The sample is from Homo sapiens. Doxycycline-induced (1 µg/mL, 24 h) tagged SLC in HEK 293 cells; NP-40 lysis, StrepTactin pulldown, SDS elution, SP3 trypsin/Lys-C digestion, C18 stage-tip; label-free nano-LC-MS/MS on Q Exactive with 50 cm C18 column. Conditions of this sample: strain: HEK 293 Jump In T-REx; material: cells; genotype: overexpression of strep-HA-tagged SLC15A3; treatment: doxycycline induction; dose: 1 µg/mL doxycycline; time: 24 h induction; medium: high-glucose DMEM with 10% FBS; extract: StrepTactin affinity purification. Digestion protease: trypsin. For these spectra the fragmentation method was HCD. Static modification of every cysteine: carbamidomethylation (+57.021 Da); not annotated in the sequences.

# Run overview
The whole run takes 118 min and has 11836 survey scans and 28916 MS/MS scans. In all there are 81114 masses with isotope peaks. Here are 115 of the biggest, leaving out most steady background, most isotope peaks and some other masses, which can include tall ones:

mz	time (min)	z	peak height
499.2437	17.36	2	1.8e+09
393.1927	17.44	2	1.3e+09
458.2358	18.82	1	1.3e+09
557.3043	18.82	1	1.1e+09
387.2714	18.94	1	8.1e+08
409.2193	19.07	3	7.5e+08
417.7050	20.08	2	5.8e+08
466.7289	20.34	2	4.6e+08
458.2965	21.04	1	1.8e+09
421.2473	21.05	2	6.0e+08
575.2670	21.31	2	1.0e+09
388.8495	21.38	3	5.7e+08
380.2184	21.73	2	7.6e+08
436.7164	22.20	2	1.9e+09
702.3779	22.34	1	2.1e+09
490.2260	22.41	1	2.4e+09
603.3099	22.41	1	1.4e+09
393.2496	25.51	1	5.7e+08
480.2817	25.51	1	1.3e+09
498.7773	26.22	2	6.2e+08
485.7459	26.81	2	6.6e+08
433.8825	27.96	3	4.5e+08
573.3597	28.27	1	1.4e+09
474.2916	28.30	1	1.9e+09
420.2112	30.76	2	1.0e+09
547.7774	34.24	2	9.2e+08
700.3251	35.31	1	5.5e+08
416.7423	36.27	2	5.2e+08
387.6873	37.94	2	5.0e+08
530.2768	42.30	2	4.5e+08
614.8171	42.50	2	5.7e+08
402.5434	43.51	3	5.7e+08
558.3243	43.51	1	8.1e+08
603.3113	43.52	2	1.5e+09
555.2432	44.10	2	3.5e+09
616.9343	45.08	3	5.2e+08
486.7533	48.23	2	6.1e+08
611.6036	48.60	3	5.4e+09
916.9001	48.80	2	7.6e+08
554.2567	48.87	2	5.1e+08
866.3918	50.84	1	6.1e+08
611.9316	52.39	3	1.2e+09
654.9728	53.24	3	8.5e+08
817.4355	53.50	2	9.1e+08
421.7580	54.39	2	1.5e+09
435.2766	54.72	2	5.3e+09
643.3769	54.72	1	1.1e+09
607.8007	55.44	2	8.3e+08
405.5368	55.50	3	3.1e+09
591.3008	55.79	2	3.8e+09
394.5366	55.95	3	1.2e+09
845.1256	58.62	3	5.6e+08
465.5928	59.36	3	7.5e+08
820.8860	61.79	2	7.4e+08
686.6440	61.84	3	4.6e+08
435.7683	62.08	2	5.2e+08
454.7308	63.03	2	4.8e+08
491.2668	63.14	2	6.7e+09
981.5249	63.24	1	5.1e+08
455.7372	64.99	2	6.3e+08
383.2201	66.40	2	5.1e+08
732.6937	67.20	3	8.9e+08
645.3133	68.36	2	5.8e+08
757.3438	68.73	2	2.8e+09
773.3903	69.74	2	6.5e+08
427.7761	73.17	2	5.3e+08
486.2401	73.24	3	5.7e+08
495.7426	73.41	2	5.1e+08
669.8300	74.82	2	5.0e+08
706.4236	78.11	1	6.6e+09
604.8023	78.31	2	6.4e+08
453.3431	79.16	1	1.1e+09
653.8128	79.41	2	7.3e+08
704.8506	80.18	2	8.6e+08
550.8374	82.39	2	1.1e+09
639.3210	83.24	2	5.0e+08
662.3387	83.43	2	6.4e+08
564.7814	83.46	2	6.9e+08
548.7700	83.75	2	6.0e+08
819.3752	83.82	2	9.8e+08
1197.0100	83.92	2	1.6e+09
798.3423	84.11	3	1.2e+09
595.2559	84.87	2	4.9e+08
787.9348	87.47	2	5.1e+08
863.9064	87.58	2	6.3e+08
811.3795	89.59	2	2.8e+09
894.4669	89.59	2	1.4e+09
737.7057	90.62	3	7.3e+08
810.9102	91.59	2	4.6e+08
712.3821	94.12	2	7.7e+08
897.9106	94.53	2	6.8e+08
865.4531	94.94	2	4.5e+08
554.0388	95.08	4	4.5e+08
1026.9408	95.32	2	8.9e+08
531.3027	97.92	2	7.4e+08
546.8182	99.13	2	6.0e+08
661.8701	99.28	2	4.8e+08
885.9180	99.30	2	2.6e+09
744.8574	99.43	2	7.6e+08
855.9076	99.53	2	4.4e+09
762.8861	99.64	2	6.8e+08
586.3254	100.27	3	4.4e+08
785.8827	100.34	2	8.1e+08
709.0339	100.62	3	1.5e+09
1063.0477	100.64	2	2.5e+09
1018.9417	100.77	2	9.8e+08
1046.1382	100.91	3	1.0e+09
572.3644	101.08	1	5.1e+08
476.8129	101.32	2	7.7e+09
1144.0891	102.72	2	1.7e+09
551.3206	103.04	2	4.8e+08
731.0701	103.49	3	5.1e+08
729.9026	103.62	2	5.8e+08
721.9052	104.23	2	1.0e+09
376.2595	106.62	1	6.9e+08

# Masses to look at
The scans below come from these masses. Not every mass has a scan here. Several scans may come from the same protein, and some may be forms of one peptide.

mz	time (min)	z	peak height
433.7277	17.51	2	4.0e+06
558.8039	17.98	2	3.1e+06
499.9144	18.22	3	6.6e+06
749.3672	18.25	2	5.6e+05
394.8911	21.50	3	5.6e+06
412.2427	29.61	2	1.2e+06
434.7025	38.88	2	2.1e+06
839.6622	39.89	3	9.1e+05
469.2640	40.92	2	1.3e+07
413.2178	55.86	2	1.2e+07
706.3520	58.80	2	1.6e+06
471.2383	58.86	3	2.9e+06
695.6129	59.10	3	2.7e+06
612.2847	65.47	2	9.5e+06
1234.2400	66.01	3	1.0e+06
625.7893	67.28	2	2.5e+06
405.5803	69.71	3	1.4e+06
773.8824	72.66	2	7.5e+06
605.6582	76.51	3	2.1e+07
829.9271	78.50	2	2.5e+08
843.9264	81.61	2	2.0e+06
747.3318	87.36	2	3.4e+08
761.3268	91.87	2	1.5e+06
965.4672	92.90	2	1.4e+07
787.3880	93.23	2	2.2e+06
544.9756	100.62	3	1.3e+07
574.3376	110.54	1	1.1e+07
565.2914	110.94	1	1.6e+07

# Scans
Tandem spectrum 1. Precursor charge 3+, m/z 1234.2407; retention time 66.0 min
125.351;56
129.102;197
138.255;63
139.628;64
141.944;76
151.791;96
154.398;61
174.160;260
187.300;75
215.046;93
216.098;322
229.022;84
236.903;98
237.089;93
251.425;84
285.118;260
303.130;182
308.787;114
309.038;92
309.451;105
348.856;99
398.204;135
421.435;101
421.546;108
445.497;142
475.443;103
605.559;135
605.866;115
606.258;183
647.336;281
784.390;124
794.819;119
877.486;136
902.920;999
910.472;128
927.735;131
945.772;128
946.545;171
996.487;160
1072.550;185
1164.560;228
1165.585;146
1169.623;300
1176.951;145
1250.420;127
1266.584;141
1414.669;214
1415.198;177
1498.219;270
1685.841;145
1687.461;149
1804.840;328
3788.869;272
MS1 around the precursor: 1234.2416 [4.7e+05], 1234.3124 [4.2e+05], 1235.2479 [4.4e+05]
What each peak is:
ion	m/z
y7	647.336
y8	784.390
y10	996.487
y12	1164.560
y18	1804.840
y18²⁺	902.920
y32²⁺	1498.219
b2	216.098
b3	303.130
y1-H2O	129.102
b3-H2O	285.118
b4-H2O	398.204
Top hit: SQSLCEPAPLSGASASPSPAPPACSQPAPDHPSSAASK selected as M+1
Probability correct: 0.60
Source protein: Homeobox protein Hox-C4 (HOXC4, P09017), if the peptide is right

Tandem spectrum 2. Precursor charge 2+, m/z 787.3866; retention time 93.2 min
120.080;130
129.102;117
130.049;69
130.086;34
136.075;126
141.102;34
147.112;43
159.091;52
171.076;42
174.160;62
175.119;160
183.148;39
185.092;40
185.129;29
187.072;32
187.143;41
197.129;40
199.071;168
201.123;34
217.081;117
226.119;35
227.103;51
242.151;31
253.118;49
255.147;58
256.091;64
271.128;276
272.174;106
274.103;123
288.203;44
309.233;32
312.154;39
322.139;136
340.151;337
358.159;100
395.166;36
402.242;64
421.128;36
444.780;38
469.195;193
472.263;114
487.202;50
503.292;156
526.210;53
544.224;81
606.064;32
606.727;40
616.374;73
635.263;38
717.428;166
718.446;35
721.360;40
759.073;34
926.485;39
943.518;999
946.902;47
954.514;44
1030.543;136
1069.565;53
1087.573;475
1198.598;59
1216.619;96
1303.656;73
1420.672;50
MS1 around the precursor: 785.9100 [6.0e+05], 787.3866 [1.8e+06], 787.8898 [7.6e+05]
What each peak is:
ion	m/z
y1	175.119
y2	288.203
y3	402.242
y4	503.292
y5	616.374
y6	717.428
y8	943.518
y8²⁺	472.263
y9	1030.543
y10	1087.573
y11	1216.619
y12	1303.656
b2	271.128
b3	358.159
b4	487.202
b5	544.224
y8-NH3	926.485
y10-H2O	1069.565
y11-H2O	1198.598
b2-H2O	253.118
b3-H2O	340.151
b4-H2O	469.195
b5-H2O	526.210
internal SP	185.092
internal EG	187.072
internal ES-H2O	199.071
internal ES	217.081
internal PE	227.103
internal SEG-H2O	256.091
internal SEG	274.103
Top hit: [Formyl]-LESEGSPETLTNLR
Probability correct: 0.85
Source protein: Very-long-chain (3R)-3-hydroxyacyl-CoA dehydratase 3 (HACD3, Q9P035)

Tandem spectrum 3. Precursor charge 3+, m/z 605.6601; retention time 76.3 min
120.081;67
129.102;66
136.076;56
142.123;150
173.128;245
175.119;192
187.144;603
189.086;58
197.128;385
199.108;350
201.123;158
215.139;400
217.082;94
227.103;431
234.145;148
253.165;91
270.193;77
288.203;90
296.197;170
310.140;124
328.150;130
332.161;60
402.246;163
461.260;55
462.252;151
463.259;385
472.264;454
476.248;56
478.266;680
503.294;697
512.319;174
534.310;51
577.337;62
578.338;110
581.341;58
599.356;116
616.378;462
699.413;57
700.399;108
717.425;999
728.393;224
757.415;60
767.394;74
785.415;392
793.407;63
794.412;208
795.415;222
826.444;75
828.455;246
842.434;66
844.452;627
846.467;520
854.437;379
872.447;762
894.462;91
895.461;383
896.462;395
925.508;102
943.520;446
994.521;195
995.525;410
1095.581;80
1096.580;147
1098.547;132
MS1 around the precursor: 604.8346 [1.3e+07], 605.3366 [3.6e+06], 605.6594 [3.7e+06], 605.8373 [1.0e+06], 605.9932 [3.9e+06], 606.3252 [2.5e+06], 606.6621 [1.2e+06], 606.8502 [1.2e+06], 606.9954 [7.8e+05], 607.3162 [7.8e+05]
Relative to scan 2, the neutral mass is about 241.20 Da heavier. The peaks in common include that scan's y1, y2, y3, y4, y5, y6, y8 and y8²⁺. Moved by the same mass: scan 2's b2 to 512.319 (b4 here), b3 to 599.356 (b5 here), b4 to 728.393 (b6 here), b5 to 785.415 (b7 here).
What each peak is:
ion	m/z
y1	175.119
y2	288.203
y3	402.246
y4	503.294
y5	616.378
y6	717.425
y7	846.467
y8	943.520
y8²⁺	472.264
b2	270.193
b4	512.319
b5	599.356
b6	728.393
b7	785.415
b8	872.447
b10	1098.547
y6-H2O	699.413
y6-NH3	700.399
y7-H2O	828.455
y8-H2O	925.508
y8-H2O²⁺	463.259
y15-H2O²⁺	842.434
b2-NH3	253.165
b5-H2O	581.341
b8-H2O	854.437
b9-H2O²⁺	476.248
a8	844.452
internal ES-CO	189.086
internal PE-CO	199.108
internal ES	217.082
internal PE	227.103
internal PET-H2O	310.140
internal PET	328.150
Top hit: LRLESEGSPETLTNLR
Probability correct: 0.99
Source protein: Very-long-chain (3R)-3-hydroxyacyl-CoA dehydratase 3 (HACD3, Q9P035)
Apparently also in the isolation window: ITVTSEVPFSK, 2+, precursor 604.33. Ions: b2 215.139, y2 234.145, y4 478.266, y5 577.337, y7 793.407, y8 894.462

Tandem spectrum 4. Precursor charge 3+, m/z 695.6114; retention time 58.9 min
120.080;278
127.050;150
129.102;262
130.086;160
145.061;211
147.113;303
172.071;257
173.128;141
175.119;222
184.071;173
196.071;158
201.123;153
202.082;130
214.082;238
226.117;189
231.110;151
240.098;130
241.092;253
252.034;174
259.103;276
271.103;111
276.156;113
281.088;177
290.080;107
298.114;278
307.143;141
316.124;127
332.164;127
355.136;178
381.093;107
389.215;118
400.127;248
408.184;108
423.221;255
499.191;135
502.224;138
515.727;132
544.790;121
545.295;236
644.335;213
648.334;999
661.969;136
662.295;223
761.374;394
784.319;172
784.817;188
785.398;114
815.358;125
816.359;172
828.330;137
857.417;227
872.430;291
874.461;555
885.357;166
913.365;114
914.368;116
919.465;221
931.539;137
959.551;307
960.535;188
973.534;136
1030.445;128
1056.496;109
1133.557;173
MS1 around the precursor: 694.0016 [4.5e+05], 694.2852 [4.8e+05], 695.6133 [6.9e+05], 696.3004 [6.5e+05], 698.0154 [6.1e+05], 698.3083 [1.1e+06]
What each peak is: none made
Top hit: unidentified

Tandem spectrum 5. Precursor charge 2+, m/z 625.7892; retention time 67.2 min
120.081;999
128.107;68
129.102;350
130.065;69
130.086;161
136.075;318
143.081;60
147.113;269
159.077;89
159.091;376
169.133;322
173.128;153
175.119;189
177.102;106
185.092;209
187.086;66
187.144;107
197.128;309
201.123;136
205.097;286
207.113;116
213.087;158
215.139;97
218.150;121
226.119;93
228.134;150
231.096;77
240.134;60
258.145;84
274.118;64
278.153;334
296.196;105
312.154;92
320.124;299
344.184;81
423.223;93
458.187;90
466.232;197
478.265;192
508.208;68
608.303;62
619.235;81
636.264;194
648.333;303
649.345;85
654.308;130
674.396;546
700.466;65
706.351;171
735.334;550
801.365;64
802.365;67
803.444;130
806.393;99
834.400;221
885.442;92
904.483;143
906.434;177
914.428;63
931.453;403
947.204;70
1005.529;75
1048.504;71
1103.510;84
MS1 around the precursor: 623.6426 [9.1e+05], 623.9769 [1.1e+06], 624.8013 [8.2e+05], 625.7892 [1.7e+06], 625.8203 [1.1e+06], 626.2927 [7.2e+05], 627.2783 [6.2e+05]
What each peak is:
ion	m/z
y1	147.113
y2	278.153
y4	508.208
y5	636.264
y6	735.334
y7	834.400
y8	931.453
y8²⁺	466.232
y10	1103.510
b2	205.097
b3	320.124
y1-H2O	129.102
y1-NH3	130.086
y5-NH3	619.235
y8-NH3	914.428
b2-H2O	187.086
a2	177.102
internal PVV	296.196
internal DPV	312.154
internal VQS[Formyl]D	458.187
internal PVVQS[Formyl]D	654.308
immonium F	120.081
Top hit: FGDPVVQS[Formyl]DMK
Probability correct: 0.90
Source protein: Heat shock 70 kDa protein 1A (HSPA1A, P0DMV8)

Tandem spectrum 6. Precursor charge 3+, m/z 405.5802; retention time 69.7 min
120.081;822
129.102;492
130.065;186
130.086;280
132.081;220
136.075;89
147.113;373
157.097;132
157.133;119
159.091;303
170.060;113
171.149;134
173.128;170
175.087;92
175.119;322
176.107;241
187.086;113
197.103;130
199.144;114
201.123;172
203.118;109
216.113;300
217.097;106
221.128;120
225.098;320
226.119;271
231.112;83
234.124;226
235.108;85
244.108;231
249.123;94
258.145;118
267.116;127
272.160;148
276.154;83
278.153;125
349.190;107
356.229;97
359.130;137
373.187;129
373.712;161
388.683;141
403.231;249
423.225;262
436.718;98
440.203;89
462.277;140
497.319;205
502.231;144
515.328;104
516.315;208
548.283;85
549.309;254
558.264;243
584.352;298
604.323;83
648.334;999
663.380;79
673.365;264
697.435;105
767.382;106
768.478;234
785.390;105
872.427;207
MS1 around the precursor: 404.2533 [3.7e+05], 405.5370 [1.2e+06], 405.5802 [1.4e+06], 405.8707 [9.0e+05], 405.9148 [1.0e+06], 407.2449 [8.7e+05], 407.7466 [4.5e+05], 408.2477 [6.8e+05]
What each peak is:
ion	m/z
y1	147.113
y4	497.319
y5	584.352
y6	697.435
y7	768.478
b2	249.123
y1-H2O	129.102
y1-NH3	130.086
b2-H2O	231.112
a2	221.128
internal AIS	272.160
immonium F	120.081
Top hit: FTVVAISPPRK
Probability correct: 0.99
Source protein: Alpha-1,6-mannosyl-glycoprotein 2-beta-N-acetylglucosaminyltransferase (MGAT2, Q10469)

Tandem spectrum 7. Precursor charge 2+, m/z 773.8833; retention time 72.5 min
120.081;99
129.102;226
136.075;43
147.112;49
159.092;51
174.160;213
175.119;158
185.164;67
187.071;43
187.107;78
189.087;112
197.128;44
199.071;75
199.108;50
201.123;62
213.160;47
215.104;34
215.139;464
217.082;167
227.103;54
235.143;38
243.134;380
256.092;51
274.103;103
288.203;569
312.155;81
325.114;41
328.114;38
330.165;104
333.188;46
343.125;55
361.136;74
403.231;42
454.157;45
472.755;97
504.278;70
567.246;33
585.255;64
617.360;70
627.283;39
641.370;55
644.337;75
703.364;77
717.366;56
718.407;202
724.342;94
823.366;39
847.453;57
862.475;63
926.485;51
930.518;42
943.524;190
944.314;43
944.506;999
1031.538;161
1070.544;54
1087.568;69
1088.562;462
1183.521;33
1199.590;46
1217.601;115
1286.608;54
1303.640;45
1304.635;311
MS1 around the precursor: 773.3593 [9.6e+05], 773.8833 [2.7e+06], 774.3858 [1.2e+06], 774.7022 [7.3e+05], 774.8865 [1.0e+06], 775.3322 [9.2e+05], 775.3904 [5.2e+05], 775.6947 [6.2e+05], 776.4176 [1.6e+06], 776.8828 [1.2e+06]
What each peak is:
ion	m/z
y1	175.119
y2	288.203
y3	403.231
y4	504.278
y5	617.360
y6	718.407
y7	847.453
y8	944.506
y8²⁺	472.755
y9	1031.538
y10	1088.562
y11	1217.601
y12	1304.635
b2	243.134
b3	330.165
y8-H2O	926.485
y10-H2O	1070.544
y11-H2O	1199.590
b3-H2O	312.155
b6-H2O	585.255
a2	215.139
internal EG	187.071
internal ES-CO	189.087
internal ES-H2O	199.071
internal PE-CO	199.108
internal ES	217.082
internal PE	227.103
internal SEG-H2O	256.092
internal SEG	274.103
internal SEGS	361.136
Top hit: LESEGSPETLTN[Deamidated]LR
Probability correct: 0.99
Source protein: Very-long-chain (3R)-3-hydroxyacyl-CoA dehydratase 3 (HACD3, Q9P035)

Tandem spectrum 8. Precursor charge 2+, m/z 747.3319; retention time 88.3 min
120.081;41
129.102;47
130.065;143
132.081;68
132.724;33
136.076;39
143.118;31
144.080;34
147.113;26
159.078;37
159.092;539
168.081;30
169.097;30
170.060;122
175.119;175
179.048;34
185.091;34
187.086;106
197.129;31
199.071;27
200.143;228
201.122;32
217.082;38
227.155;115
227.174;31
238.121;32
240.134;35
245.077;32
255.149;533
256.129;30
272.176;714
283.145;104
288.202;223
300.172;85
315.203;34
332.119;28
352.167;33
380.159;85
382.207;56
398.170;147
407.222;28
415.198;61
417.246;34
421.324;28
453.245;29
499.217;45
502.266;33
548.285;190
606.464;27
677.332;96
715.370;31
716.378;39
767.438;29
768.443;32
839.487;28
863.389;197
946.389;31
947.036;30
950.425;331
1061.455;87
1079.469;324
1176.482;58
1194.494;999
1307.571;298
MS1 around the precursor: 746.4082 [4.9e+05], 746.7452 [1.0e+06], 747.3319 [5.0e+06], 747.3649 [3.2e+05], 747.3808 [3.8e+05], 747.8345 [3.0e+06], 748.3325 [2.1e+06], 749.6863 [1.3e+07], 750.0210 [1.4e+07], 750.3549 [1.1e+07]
What each peak is:
ion	m/z
y1	175.119
y2	288.202
y3	417.246
y4	548.285
y5	677.332
y7	863.389
y8	950.425
y9	1079.469
y10	1194.494
y11	1307.571
b2	300.172
b3	415.198
b8	946.389
y9-H2O	1061.455
y10-H2O	1176.482
a2	272.176
internal ES-H2O	199.071
internal ES	217.082
internal DE	245.077
immonium W	159.092
Top hit: WLDESDAEMELR
Probability correct: 0.99
Source protein: Very-long-chain (3R)-3-hydroxyacyl-CoA dehydratase 3 (HACD3, Q9P035)

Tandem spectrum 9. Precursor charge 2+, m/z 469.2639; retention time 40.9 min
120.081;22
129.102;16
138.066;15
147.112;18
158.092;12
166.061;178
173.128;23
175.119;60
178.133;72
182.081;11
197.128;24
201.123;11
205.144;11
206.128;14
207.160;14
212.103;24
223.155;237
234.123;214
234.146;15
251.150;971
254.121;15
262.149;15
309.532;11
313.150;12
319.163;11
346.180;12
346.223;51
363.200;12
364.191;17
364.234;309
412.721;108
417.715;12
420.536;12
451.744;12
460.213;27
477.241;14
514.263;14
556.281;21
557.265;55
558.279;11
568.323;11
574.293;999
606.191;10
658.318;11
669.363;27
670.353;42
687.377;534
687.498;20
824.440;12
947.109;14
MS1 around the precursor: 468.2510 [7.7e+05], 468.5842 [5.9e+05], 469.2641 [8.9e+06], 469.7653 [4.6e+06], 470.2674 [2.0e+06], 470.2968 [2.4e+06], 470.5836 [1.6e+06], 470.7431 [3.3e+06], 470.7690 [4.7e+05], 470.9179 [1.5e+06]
What each peak is:
ion	m/z
y1	175.119
y2	262.149
y3	363.200
y4	477.241
y5	574.293
y6	687.377
y7	824.440
y7²⁺	412.721
b2	251.150
b3	364.234
y1-NH3	158.092
y4-NH3	460.213
y5-H2O	556.281
y5-NH3	557.265
y6-H2O	669.363
y6-NH3	670.353
b3-H2O	346.223
a2	223.155
internal PN	212.103
internal PNT	313.150
Top hit: LHLPNTSR
Probability correct: 0.99
Source protein: Limb region 1 protein homolog (LMBR1, Q8WVP7)

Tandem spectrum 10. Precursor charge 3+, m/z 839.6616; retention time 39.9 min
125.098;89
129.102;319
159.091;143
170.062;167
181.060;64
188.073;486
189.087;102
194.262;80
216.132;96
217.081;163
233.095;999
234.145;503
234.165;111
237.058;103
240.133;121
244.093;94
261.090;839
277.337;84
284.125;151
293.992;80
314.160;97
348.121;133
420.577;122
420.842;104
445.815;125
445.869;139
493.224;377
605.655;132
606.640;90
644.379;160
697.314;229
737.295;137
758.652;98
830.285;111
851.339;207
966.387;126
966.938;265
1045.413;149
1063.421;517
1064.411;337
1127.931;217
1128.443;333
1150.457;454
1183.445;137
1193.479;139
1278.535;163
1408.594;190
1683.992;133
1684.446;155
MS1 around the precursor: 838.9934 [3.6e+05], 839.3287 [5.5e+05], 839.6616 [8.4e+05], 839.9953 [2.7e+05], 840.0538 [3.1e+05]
What each peak is:
ion	m/z
y2	234.145
y5	493.224
y7	737.295
y8	851.339
y10	1063.421
y11	1150.457
y12	1278.535
y20²⁺	1127.931
b2	261.090
b3	348.121
y1-H2O	129.102
y2-H2O	216.132
y10-H2O	1045.413
y21-H2O²⁺	1183.445
a2	233.095
internal ES-CO	189.087
internal ES	217.081
internal NE	244.093
immonium W	159.091
Top hit: MESEEDSNWEKSPDNEDSGDSK selected as M+2
Probability correct: 0.85
Source protein: Golgi phosphoprotein 3-like (GOLPH3L, Q9H4A5)

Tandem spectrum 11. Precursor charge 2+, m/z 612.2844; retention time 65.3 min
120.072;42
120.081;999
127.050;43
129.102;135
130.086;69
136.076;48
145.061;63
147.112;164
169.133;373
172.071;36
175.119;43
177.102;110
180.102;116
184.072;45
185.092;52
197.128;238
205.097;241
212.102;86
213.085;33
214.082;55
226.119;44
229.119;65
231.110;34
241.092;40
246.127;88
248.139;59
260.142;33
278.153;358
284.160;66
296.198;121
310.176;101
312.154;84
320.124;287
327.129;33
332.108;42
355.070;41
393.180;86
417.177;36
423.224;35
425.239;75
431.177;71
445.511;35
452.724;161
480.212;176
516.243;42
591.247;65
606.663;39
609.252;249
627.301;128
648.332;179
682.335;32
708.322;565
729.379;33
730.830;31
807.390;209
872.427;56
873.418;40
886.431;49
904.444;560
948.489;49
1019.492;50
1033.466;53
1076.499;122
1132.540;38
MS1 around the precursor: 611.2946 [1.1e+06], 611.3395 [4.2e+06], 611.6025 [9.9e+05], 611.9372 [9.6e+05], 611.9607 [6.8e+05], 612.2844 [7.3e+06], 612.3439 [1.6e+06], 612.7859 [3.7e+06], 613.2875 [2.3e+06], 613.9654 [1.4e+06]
Against scan 5, the neutral mass is about 27.01 Da lighter. Shared peaks include scan 5's b2, b3, y1 and y2. Shifted by that mass, divided by the ion's charge: that scan's y5 to 609.252, y6 to 708.322, y7 to 807.390, y8 to 904.444, y8²⁺ to 452.724.
What each peak is:
ion	m/z
y1	147.112
y2	278.153
y3	393.180
y4	480.212
y5	609.252
y6	708.322
y7	807.390
y8	904.444
y8²⁺	452.724
y10	1076.499
b2	205.097
b3	320.124
b4	417.177
b5	516.243
y1-H2O	129.102
y1-NH3	130.086
y2-H2O	260.142
y5-H2O	591.247
y8-H2O	886.431
a2	177.102
internal PV-CO	169.133
internal DP-CO	185.092
internal PV	197.128
internal DP	213.085
internal VQ[Deamidated]	229.119
internal PVV	296.198
internal DPV	312.154
internal Q[Deamidated]SD	332.108
internal PVVQ[Deamidated]	425.239
internal VQ[Deamidated]SD	431.177
internal PVVQ[Deamidated]SD	627.301
immonium F	120.081
Top hit: FGDPVVQ[Deamidated]SDMK
Probability correct: 0.99
Source protein: Heat shock 70 kDa protein 1A (HSPA1A, P0DMV8)

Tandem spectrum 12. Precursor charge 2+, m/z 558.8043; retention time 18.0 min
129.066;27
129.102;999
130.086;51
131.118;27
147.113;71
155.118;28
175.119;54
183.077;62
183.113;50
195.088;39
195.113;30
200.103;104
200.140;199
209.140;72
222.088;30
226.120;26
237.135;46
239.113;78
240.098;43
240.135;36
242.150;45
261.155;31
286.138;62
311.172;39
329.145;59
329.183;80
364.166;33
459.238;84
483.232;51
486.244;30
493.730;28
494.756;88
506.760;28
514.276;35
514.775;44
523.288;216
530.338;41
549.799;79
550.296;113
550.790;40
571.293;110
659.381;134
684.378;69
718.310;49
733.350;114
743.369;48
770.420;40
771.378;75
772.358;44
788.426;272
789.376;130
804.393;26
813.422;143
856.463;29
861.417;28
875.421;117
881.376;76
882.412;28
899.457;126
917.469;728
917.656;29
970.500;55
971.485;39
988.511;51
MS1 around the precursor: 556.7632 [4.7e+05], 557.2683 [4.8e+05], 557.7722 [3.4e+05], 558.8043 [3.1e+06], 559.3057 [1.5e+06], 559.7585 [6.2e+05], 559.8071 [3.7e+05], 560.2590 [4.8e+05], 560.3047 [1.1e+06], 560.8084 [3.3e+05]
What each peak is:
ion	m/z
y1	147.113
y2	261.155
y4	530.338
y5	659.381
y6	788.426
y7	917.469
y7²⁺	459.238
y8²⁺	523.288
b2	200.140
b3	329.183
b6	743.369
b7	856.463
b8	970.500
y1-H2O	129.102
y1-NH3	130.086
y6-H2O	770.420
y7-H2O	899.457
y8-H2O²⁺	514.276
y8-NH3²⁺	514.775
b2-NH3	183.113
b3-H2O	311.172
p-H2O²⁺	549.799
p-NH3²⁺	550.296
Top hit: AKEEERLNK
Probability correct: 0.99
Source protein: Very-long-chain (3R)-3-hydroxyacyl-CoA dehydratase 3 (HACD3, Q9P035)

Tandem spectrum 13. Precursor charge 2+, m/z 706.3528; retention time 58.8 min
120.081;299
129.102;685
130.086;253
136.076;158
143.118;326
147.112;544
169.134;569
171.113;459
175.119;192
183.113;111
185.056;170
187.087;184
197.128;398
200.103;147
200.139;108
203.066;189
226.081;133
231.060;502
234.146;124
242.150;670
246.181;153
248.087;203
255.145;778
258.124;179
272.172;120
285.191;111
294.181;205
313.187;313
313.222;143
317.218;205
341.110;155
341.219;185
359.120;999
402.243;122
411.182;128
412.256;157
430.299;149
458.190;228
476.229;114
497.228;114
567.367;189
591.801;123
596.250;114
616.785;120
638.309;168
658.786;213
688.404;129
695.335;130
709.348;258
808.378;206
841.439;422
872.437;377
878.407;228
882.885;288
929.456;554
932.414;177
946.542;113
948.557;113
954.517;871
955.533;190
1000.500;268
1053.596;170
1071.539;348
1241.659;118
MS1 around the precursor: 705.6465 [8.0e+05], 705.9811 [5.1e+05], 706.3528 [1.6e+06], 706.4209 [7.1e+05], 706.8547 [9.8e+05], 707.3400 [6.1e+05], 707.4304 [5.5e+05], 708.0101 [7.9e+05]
What each peak is:
ion	m/z
y1	147.112
y2	246.181
y3	317.218
y4	430.299
y5	567.367
y7	841.439
y8	954.517
y9	1053.596
b2	231.060
b3	359.120
b4	458.190
y1-H2O	129.102
y1-NH3	130.086
b3-H2O	341.110
a2	203.066
internal QVL	341.219
internal CHL	411.182
Top hit: DDQVLNCHLAVK
Probability correct: 0.99
Source protein: Dehydrodolichyl diphosphate synthase complex subunit NUS1 (NUS1, Q96E22)

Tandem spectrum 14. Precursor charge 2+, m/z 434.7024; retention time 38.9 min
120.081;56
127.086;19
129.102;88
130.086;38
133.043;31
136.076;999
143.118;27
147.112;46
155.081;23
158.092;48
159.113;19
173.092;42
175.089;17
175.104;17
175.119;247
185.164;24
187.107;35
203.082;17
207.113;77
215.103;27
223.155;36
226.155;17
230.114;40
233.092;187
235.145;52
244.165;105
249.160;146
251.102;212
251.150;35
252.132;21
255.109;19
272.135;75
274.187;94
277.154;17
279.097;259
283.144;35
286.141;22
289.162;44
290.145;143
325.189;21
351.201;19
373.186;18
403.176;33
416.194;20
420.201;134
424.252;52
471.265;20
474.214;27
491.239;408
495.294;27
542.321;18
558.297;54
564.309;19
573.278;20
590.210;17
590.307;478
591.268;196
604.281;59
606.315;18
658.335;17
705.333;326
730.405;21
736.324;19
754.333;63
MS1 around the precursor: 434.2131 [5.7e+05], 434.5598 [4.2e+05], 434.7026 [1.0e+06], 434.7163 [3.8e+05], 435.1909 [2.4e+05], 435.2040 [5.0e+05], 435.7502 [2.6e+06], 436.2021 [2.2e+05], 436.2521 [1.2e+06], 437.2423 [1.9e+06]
What each peak is:
ion	m/z
y1	175.119
y2	289.162
y3	420.201
y4	491.239
y5	590.307
y6	705.333
b2	279.097
y1-NH3	158.092
y2-NH3	272.135
y3-NH3	403.176
y4-NH3	474.214
y5-NH3	573.278
a2	251.102
internal AM-CO	175.089
internal DV-CO	187.107
internal AM	203.082
internal DV	215.103
internal DVA	286.141
internal VAMN	416.194
immonium Y	136.076
Top hit: YDVAMNR
Probability correct: 0.99
Source protein: Golgi phosphoprotein 3-like (GOLPH3L, Q9H4A5)

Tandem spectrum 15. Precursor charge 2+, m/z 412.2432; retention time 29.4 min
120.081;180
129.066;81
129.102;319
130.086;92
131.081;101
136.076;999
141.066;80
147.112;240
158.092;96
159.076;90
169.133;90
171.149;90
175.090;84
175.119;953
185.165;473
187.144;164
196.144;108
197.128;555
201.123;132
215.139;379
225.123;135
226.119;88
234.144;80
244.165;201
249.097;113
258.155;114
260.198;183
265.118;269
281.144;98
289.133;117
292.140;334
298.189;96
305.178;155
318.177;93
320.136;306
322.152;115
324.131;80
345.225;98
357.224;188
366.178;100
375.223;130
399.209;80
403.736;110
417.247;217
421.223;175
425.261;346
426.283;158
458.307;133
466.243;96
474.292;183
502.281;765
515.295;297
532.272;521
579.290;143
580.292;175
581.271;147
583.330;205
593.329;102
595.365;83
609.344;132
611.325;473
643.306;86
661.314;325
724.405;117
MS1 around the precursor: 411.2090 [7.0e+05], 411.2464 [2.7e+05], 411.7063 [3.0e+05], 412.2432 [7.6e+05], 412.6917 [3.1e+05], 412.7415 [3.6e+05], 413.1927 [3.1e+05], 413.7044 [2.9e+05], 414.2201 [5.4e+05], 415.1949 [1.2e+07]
What each peak is:
ion	m/z
y1	175.119
y3	345.225
y4	458.307
y5	595.365
y5²⁺	298.189
y6	724.405
b3	366.178
y1-NH3	158.092
a2	201.123
p-NH3²⁺	403.736
Top hit: VEHLAVR
Probability correct: 0.90
Source protein: E3 SUMO-protein ligase RanBP2 (RANBP2, P49792) (or a close relative)

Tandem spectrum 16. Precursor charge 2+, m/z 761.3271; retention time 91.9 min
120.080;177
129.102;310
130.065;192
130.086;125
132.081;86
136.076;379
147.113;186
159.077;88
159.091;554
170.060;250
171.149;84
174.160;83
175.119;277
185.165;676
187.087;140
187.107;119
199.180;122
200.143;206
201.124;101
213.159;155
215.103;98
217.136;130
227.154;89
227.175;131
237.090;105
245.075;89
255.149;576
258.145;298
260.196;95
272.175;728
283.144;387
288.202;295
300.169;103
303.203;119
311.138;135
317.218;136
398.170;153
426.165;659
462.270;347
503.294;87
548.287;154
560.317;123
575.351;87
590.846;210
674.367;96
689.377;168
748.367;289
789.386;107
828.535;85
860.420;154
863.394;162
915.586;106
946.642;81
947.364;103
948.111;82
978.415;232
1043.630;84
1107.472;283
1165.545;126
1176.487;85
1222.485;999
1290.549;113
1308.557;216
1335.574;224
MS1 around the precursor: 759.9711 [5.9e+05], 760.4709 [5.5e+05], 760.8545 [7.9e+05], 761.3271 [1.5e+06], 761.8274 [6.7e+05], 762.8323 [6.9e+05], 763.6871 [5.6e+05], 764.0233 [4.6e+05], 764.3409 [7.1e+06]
Against scan 8, this peptide measures about 27.99 Da heavier. The peaks in common include that scan's b2, y1, y2, y4 and y7. Moved by the same mass: that scan's y8 to 978.415, y9 to 1107.472, y10 to 1222.485, y11 to 1335.574.
What each peak is:
ion	m/z
y1	175.119
y2	288.202
y4	548.287
y6	748.367
y7	863.394
y8	978.415
y9	1107.472
y10	1222.485
y11	1335.574
b2	300.169
a2	272.175
immonium W	159.091
Top hit: WLDES[Formyl]DAEMELR
Probability correct: 0.90
Source protein: Very-long-chain (3R)-3-hydroxyacyl-CoA dehydratase 3 (HACD3, Q9P035)

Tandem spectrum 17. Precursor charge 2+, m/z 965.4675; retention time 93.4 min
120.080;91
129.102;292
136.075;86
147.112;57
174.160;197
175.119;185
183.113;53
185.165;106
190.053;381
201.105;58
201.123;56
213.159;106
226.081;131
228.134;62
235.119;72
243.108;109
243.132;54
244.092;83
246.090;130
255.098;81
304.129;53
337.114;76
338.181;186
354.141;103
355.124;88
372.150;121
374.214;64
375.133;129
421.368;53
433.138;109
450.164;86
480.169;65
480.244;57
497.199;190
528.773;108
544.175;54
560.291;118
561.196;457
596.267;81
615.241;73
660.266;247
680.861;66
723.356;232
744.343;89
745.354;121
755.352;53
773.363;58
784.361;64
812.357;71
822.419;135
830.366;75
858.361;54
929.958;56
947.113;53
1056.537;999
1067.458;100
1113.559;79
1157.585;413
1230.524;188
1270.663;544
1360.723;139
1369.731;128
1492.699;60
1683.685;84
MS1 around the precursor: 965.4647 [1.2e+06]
What each peak is:
ion	m/z
y1	175.119
y3	374.214
y4	560.291
y5	723.356
y6	822.419
y7²⁺	480.244
y8	1056.537
y8²⁺	528.773
y9	1157.585
y10	1270.663
y11	1369.731
b1	190.053
b3	433.138
b4	561.196
b5	660.266
b2-CH4SO	255.098
b4-CH4SO	497.199
b4-NH3	544.175
b5-CH4SO	596.267
internal VL-CO	185.165
internal VL	213.159
internal EN-H2O	226.081
internal QV	228.134
internal PH	235.119
internal NQ	243.108
internal EN	244.092
internal ENQ-H2O	354.141
internal ENQ	372.150
immonium Y	136.075
Top hit: [Acetyl]-M[Oxidation]ENQVLTPHVYWAQR
Probability correct: 0.99
Source protein: Very-long-chain (3R)-3-hydroxyacyl-CoA dehydratase 3 (HACD3, Q9P035)

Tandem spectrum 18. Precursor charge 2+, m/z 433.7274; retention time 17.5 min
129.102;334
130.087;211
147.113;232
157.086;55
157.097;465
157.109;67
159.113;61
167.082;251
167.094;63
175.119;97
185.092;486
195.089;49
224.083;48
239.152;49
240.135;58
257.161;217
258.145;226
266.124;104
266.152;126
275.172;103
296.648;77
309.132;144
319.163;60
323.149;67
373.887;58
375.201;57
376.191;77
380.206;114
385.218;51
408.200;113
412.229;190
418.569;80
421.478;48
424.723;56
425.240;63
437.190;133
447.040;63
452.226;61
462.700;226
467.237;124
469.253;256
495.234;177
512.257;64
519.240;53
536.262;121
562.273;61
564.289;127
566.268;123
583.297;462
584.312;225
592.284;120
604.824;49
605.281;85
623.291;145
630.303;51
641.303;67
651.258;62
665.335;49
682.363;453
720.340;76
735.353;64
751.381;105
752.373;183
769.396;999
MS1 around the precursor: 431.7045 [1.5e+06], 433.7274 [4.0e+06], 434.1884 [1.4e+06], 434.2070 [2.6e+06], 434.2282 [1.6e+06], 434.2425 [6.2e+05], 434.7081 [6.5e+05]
What each peak is:
ion	m/z
y1	147.113
y2	275.172
y3	412.229
y4	469.253
y5	583.297
y6	682.363
y7	769.396
b2	185.092
b6	592.284
b6²⁺	296.648
b7	720.340
y1-H2O	129.102
y1-NH3	130.087
y2-H2O	257.161
y2-NH3	258.145
y4-NH3	452.226
y5-NH3	566.268
y6-NH3	665.335
y7-H2O	751.381
y7-NH3	752.373
b2-H2O	167.082
b3-H2O	266.152
a2	157.097
a6	564.289
p-H2O²⁺	424.723
internal GH-CO	167.094
internal GH	195.089
internal HQ	266.124
internal NGH	309.132
internal GHQ	323.149
internal VNGH	408.200
internal NGHQ	437.190
Top hit: PSVNGHQK
Probability correct: 0.99
Source protein: Limb region 1 protein homolog (LMBR1, Q8WVP7)

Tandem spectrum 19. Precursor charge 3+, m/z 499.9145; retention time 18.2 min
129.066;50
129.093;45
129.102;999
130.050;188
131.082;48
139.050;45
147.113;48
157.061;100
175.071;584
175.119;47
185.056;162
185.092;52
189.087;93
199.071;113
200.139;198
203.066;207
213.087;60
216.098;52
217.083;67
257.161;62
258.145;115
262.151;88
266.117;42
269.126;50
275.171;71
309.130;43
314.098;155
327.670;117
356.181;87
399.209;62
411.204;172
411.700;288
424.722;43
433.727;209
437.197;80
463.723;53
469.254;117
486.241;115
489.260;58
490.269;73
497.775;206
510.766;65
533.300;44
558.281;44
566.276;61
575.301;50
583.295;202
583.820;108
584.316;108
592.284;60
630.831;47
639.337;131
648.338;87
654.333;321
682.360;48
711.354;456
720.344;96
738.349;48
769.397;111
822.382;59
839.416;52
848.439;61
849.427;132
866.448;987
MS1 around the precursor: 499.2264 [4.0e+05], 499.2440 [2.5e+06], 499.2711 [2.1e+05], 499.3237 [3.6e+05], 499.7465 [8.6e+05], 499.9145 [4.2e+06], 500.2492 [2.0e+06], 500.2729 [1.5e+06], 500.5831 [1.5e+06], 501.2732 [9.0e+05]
Compared with scan 18, the neutral mass is about 631.28 Da heavier. Shared peaks include that scan's y1, y2, y4, y5, y6 and y7.
What each peak is:
ion	m/z
y1	147.113
y2	275.171
y4	469.254
y5	583.295
y6	682.360
y7	769.397
y8	866.448
y8²⁺	433.727
y9²⁺	497.775
y11²⁺	583.820
y12²⁺	648.338
b2	203.066
y1-H2O	129.102
y2-H2O	257.161
y2-NH3	258.145
y8-H2O	848.439
y8-NH3	849.427
y8-H2O²⁺	424.722
y9-NH3²⁺	489.260
y11-NH3²⁺	575.301
y12-H2O²⁺	639.337
b2-H2O	185.056
b3-H2O	314.098
a2	175.071
internal PS	185.092
internal SE-CO	189.087
internal SE-H2O	199.071
internal AK	200.139
internal SE	217.083
internal NGH	309.130
internal PSVNGH	592.284
y11²⁺+i	584.316
Top hit: DSETAKPSVNGHQK
Probability correct: 0.99
Source protein: Limb region 1 protein homolog (LMBR1, Q8WVP7)
Apparently also in the isolation window: ASQGPASHSR, 2+, precursor 499.24. Ions: y1 175.119, y2 262.151, y3 399.209, y4 486.241, y6 654.333, y7 711.354, y8 839.416

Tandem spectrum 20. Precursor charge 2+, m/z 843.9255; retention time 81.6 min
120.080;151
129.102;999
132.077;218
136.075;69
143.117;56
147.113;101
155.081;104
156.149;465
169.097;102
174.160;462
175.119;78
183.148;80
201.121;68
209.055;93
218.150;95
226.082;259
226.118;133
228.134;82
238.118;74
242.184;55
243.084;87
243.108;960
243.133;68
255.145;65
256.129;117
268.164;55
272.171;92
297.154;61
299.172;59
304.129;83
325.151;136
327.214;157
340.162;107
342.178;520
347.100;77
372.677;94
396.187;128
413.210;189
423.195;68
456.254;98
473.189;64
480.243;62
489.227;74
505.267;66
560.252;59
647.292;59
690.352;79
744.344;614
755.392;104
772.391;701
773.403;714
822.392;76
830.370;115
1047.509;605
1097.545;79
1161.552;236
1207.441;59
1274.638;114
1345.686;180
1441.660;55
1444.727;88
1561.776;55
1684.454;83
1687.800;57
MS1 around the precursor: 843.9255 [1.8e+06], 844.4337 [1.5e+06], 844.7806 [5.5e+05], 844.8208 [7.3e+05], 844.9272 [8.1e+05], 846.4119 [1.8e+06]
What each peak is:
ion	m/z
y1	147.113
y2	218.150
y4	480.243
y7	822.392
y9	1047.509
y10	1161.552
y11	1274.638
y12	1345.686
y13	1444.727
b2	243.108
b3	342.178
b4	413.210
y1-H2O	129.102
y2-NH3	201.121
y6-H2O	690.352
b2-NH3	226.082
b3-NH3	325.151
b4-NH3	396.187
internal QVA	299.172
internal NPQ	340.162
immonium F	120.080
Top hit: NQVALNPQNT[Formyl]VFDAK
Probability correct: 0.85
Source protein: Heat shock 70 kDa protein 1A (HSPA1A, P0DMV8)

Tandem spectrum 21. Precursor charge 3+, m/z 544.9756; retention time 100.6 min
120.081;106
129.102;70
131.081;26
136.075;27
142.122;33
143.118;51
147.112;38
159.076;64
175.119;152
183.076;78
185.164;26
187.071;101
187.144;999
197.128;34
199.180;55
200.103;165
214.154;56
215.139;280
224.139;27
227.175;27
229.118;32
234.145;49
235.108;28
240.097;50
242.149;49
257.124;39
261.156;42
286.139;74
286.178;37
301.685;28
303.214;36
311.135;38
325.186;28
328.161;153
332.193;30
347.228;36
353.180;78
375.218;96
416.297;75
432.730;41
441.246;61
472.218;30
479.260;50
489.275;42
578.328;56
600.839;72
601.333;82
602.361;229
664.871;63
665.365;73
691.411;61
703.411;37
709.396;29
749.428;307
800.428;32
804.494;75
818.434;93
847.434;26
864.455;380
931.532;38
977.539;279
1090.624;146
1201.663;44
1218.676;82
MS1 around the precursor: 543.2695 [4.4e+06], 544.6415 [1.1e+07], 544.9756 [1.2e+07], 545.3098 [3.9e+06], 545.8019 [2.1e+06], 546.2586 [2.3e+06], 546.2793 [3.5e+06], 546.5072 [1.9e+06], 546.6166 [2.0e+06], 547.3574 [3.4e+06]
What each peak is:
ion	m/z
y1	175.119
y7	749.428
y7²⁺	375.218
y8	864.455
y8²⁺	432.730
y9	977.539
y9²⁺	489.275
y10	1090.624
y11	1218.676
y8-NH3	847.434
y11-NH3	1201.663
y11-H2O²⁺	600.839
y11-NH3²⁺	601.333
immonium F	120.081
Top hit: GWAVQLLDLTFAAAR selected as M+1
Probability correct: 0.55
Source protein: Ribitol 5-phosphate transferase FKRP (FKRP, Q9H9S5), if the peptide is right

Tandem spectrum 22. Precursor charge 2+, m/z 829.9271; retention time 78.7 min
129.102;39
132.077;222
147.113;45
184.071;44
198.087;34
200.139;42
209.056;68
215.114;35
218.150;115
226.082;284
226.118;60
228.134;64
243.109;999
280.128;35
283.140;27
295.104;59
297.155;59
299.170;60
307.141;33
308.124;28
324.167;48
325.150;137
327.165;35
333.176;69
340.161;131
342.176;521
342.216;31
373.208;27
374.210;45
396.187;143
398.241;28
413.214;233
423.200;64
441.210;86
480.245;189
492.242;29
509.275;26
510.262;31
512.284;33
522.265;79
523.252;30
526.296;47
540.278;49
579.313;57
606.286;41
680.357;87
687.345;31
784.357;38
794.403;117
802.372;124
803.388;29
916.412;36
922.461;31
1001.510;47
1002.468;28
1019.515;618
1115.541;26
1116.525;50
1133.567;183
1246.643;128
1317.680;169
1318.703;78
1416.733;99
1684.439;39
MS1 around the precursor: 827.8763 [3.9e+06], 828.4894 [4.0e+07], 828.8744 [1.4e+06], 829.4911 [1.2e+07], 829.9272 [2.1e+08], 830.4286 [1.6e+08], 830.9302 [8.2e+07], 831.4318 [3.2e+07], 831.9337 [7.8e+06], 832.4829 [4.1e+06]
Relative to scan 20, the neutral mass is about 28.00 Da lighter. Shared peaks include scan 20's b2, b3, b4, y1, y2 and y4. Moved by the same mass: scan 20's y7 to 794.403, y9 to 1019.515, y10 to 1133.567, y11 to 1246.643, y12 to 1317.680.
What each peak is:
ion	m/z
y1	147.113
y2	218.150
y3	333.176
y4	480.245
y5	579.313
y6	680.357
y7	794.403
y8	922.461
y9	1019.515
y9²⁺	510.262
y10	1133.567
y11	1246.643
y12	1317.680
b2	243.109
b3	342.176
b4	413.214
b5	526.296
y1-H2O	129.102
y2-H2O	200.139
y9-H2O	1001.510
y10-H2O	1115.541
y10-NH3	1116.525
b2-NH3	226.082
b3-H2O	324.167
b3-NH3	325.150
b4-NH3	396.187
b5-NH3	509.275
a2	215.114
internal PQ	226.118
internal QV	228.134
internal QVA	299.170
internal NPQ	340.161
internal VALN	398.241
internal PQNT	441.210
internal PQNTV	540.278
internal PQNTVF	687.345
Top hit: NQVALNPQNTVFDAK
Probability correct: 0.99
Source protein: Heat shock 70 kDa protein 1A (HSPA1A, P0DMV8)

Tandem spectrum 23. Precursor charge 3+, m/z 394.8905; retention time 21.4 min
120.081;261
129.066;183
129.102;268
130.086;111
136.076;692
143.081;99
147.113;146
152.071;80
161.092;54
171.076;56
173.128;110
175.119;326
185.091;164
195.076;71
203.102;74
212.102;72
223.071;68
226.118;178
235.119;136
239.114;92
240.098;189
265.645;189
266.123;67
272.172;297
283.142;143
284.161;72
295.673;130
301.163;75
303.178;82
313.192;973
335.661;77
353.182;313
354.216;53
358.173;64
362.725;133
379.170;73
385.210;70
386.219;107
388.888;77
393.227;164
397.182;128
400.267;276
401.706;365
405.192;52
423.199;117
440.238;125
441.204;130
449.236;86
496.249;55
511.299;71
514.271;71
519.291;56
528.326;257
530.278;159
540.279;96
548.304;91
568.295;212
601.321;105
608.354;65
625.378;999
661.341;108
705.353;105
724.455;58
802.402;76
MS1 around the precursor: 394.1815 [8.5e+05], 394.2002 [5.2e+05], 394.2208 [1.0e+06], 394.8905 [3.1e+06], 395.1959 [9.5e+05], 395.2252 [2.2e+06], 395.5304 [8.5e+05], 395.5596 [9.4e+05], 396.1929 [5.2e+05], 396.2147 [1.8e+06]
What each peak is:
ion	m/z
y1	175.119
y2	272.172
y3	400.267
y4	528.326
y5	625.378
y5²⁺	313.192
y6²⁺	362.725
b3	358.173
y4-NH3	511.299
y5-NH3	608.354
y6-NH3²⁺	354.216
y9-NH3²⁺	519.291
b2-H2O	239.114
b2-NH3	240.098
b5-H2O	540.279
p-H2O³⁺	388.888
internal TT-H2O	185.091
internal TT	203.102
internal PQ	226.118
Top hit: QQTTVPQKPR
Probability correct: 0.99
Source protein: Polymerase delta-interacting protein 3 (POLDIP3, Q9BY77)

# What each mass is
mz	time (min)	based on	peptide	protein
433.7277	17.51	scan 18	PSVNGHQK	LMBR1
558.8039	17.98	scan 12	AKEEERLNK	HACD3
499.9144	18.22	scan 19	DSETAKPSVNGHQK	LMBR1
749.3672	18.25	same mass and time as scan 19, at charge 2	DSETAKPSVNGHQK	LMBR1
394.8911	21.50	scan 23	QQTTVPQKPR	POLDIP3
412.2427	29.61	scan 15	VEHLAVR	RANBP2 (or a close relative)
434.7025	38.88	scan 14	YDVAMNR	GOLPH3L
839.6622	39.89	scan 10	MESEEDSNWEKSPDNEDSGDSK selected as M+2	GOLPH3L
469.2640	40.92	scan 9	LHLPNTSR	LMBR1
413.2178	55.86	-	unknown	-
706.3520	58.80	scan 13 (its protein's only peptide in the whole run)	DDQVLNCHLAVK	NUS1 (rests on one peptide)
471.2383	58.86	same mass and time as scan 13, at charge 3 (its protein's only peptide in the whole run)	DDQVLNCHLAVK	NUS1 (rests on one peptide)
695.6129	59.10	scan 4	unknown	-
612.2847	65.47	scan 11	FGDPVVQ[Deamidated]SDMK	HSPA1A
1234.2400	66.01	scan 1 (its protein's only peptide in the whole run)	SQSLCEPAPLSGASASPSPAPPACSQPAPDHPSSAASK selected as M+1 (uncertain)	HOXC4, if the peptide is right (rests on one peptide)
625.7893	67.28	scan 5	FGDPVVQS[Formyl]DMK	HSPA1A
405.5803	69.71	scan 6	FTVVAISPPRK	MGAT2
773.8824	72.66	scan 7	LESEGSPETLTN[Deamidated]LR	HACD3
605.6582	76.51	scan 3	LRLESEGSPETLTNLR	HACD3
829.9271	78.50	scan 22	NQVALNPQNTVFDAK	HSPA1A
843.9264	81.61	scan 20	NQVALNPQNT[Formyl]VFDAK	HSPA1A
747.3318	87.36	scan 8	WLDESDAEMELR	HACD3
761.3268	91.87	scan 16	WLDES[Formyl]DAEMELR	HACD3
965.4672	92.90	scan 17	[Acetyl]-M[Oxidation]ENQVLTPHVYWAQR	HACD3
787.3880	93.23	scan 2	[Formyl]-LESEGSPETLTNLR	HACD3
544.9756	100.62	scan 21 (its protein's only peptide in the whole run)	GWAVQLLDLTFAAAR selected as M+1 (uncertain)	FKRP, if the peptide is right (rests on one peptide)
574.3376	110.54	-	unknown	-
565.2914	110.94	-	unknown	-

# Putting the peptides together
- Scans 2, 3, 7, 8, 12, 16 and 17: 5 peptides of Very-long-chain (3R)-3-hydroxyacyl-CoA dehydratase 3 (HACD3, Q9P035). These scans cover residues 1-15 and 110-146 of its 362 residues.
- Scans 5, 11, 20 and 22: 2 peptides of Heat shock 70 kDa protein 1A (HSPA1A, P0DMV8). These scans cover residues 57-71 and 78-88 of its 641 residues.
- Scans 9, 18 and 19: 3 peptides of Limb region 1 protein homolog (LMBR1, Q8WVP7). These scans cover residues 467-488 of its 490 residues.
- Scans 10 and 14: 2 peptides of Golgi phosphoprotein 3-like (GOLPH3L, Q9H4A5). These scans cover residues 21-42 and 247-253 of its 285 residues.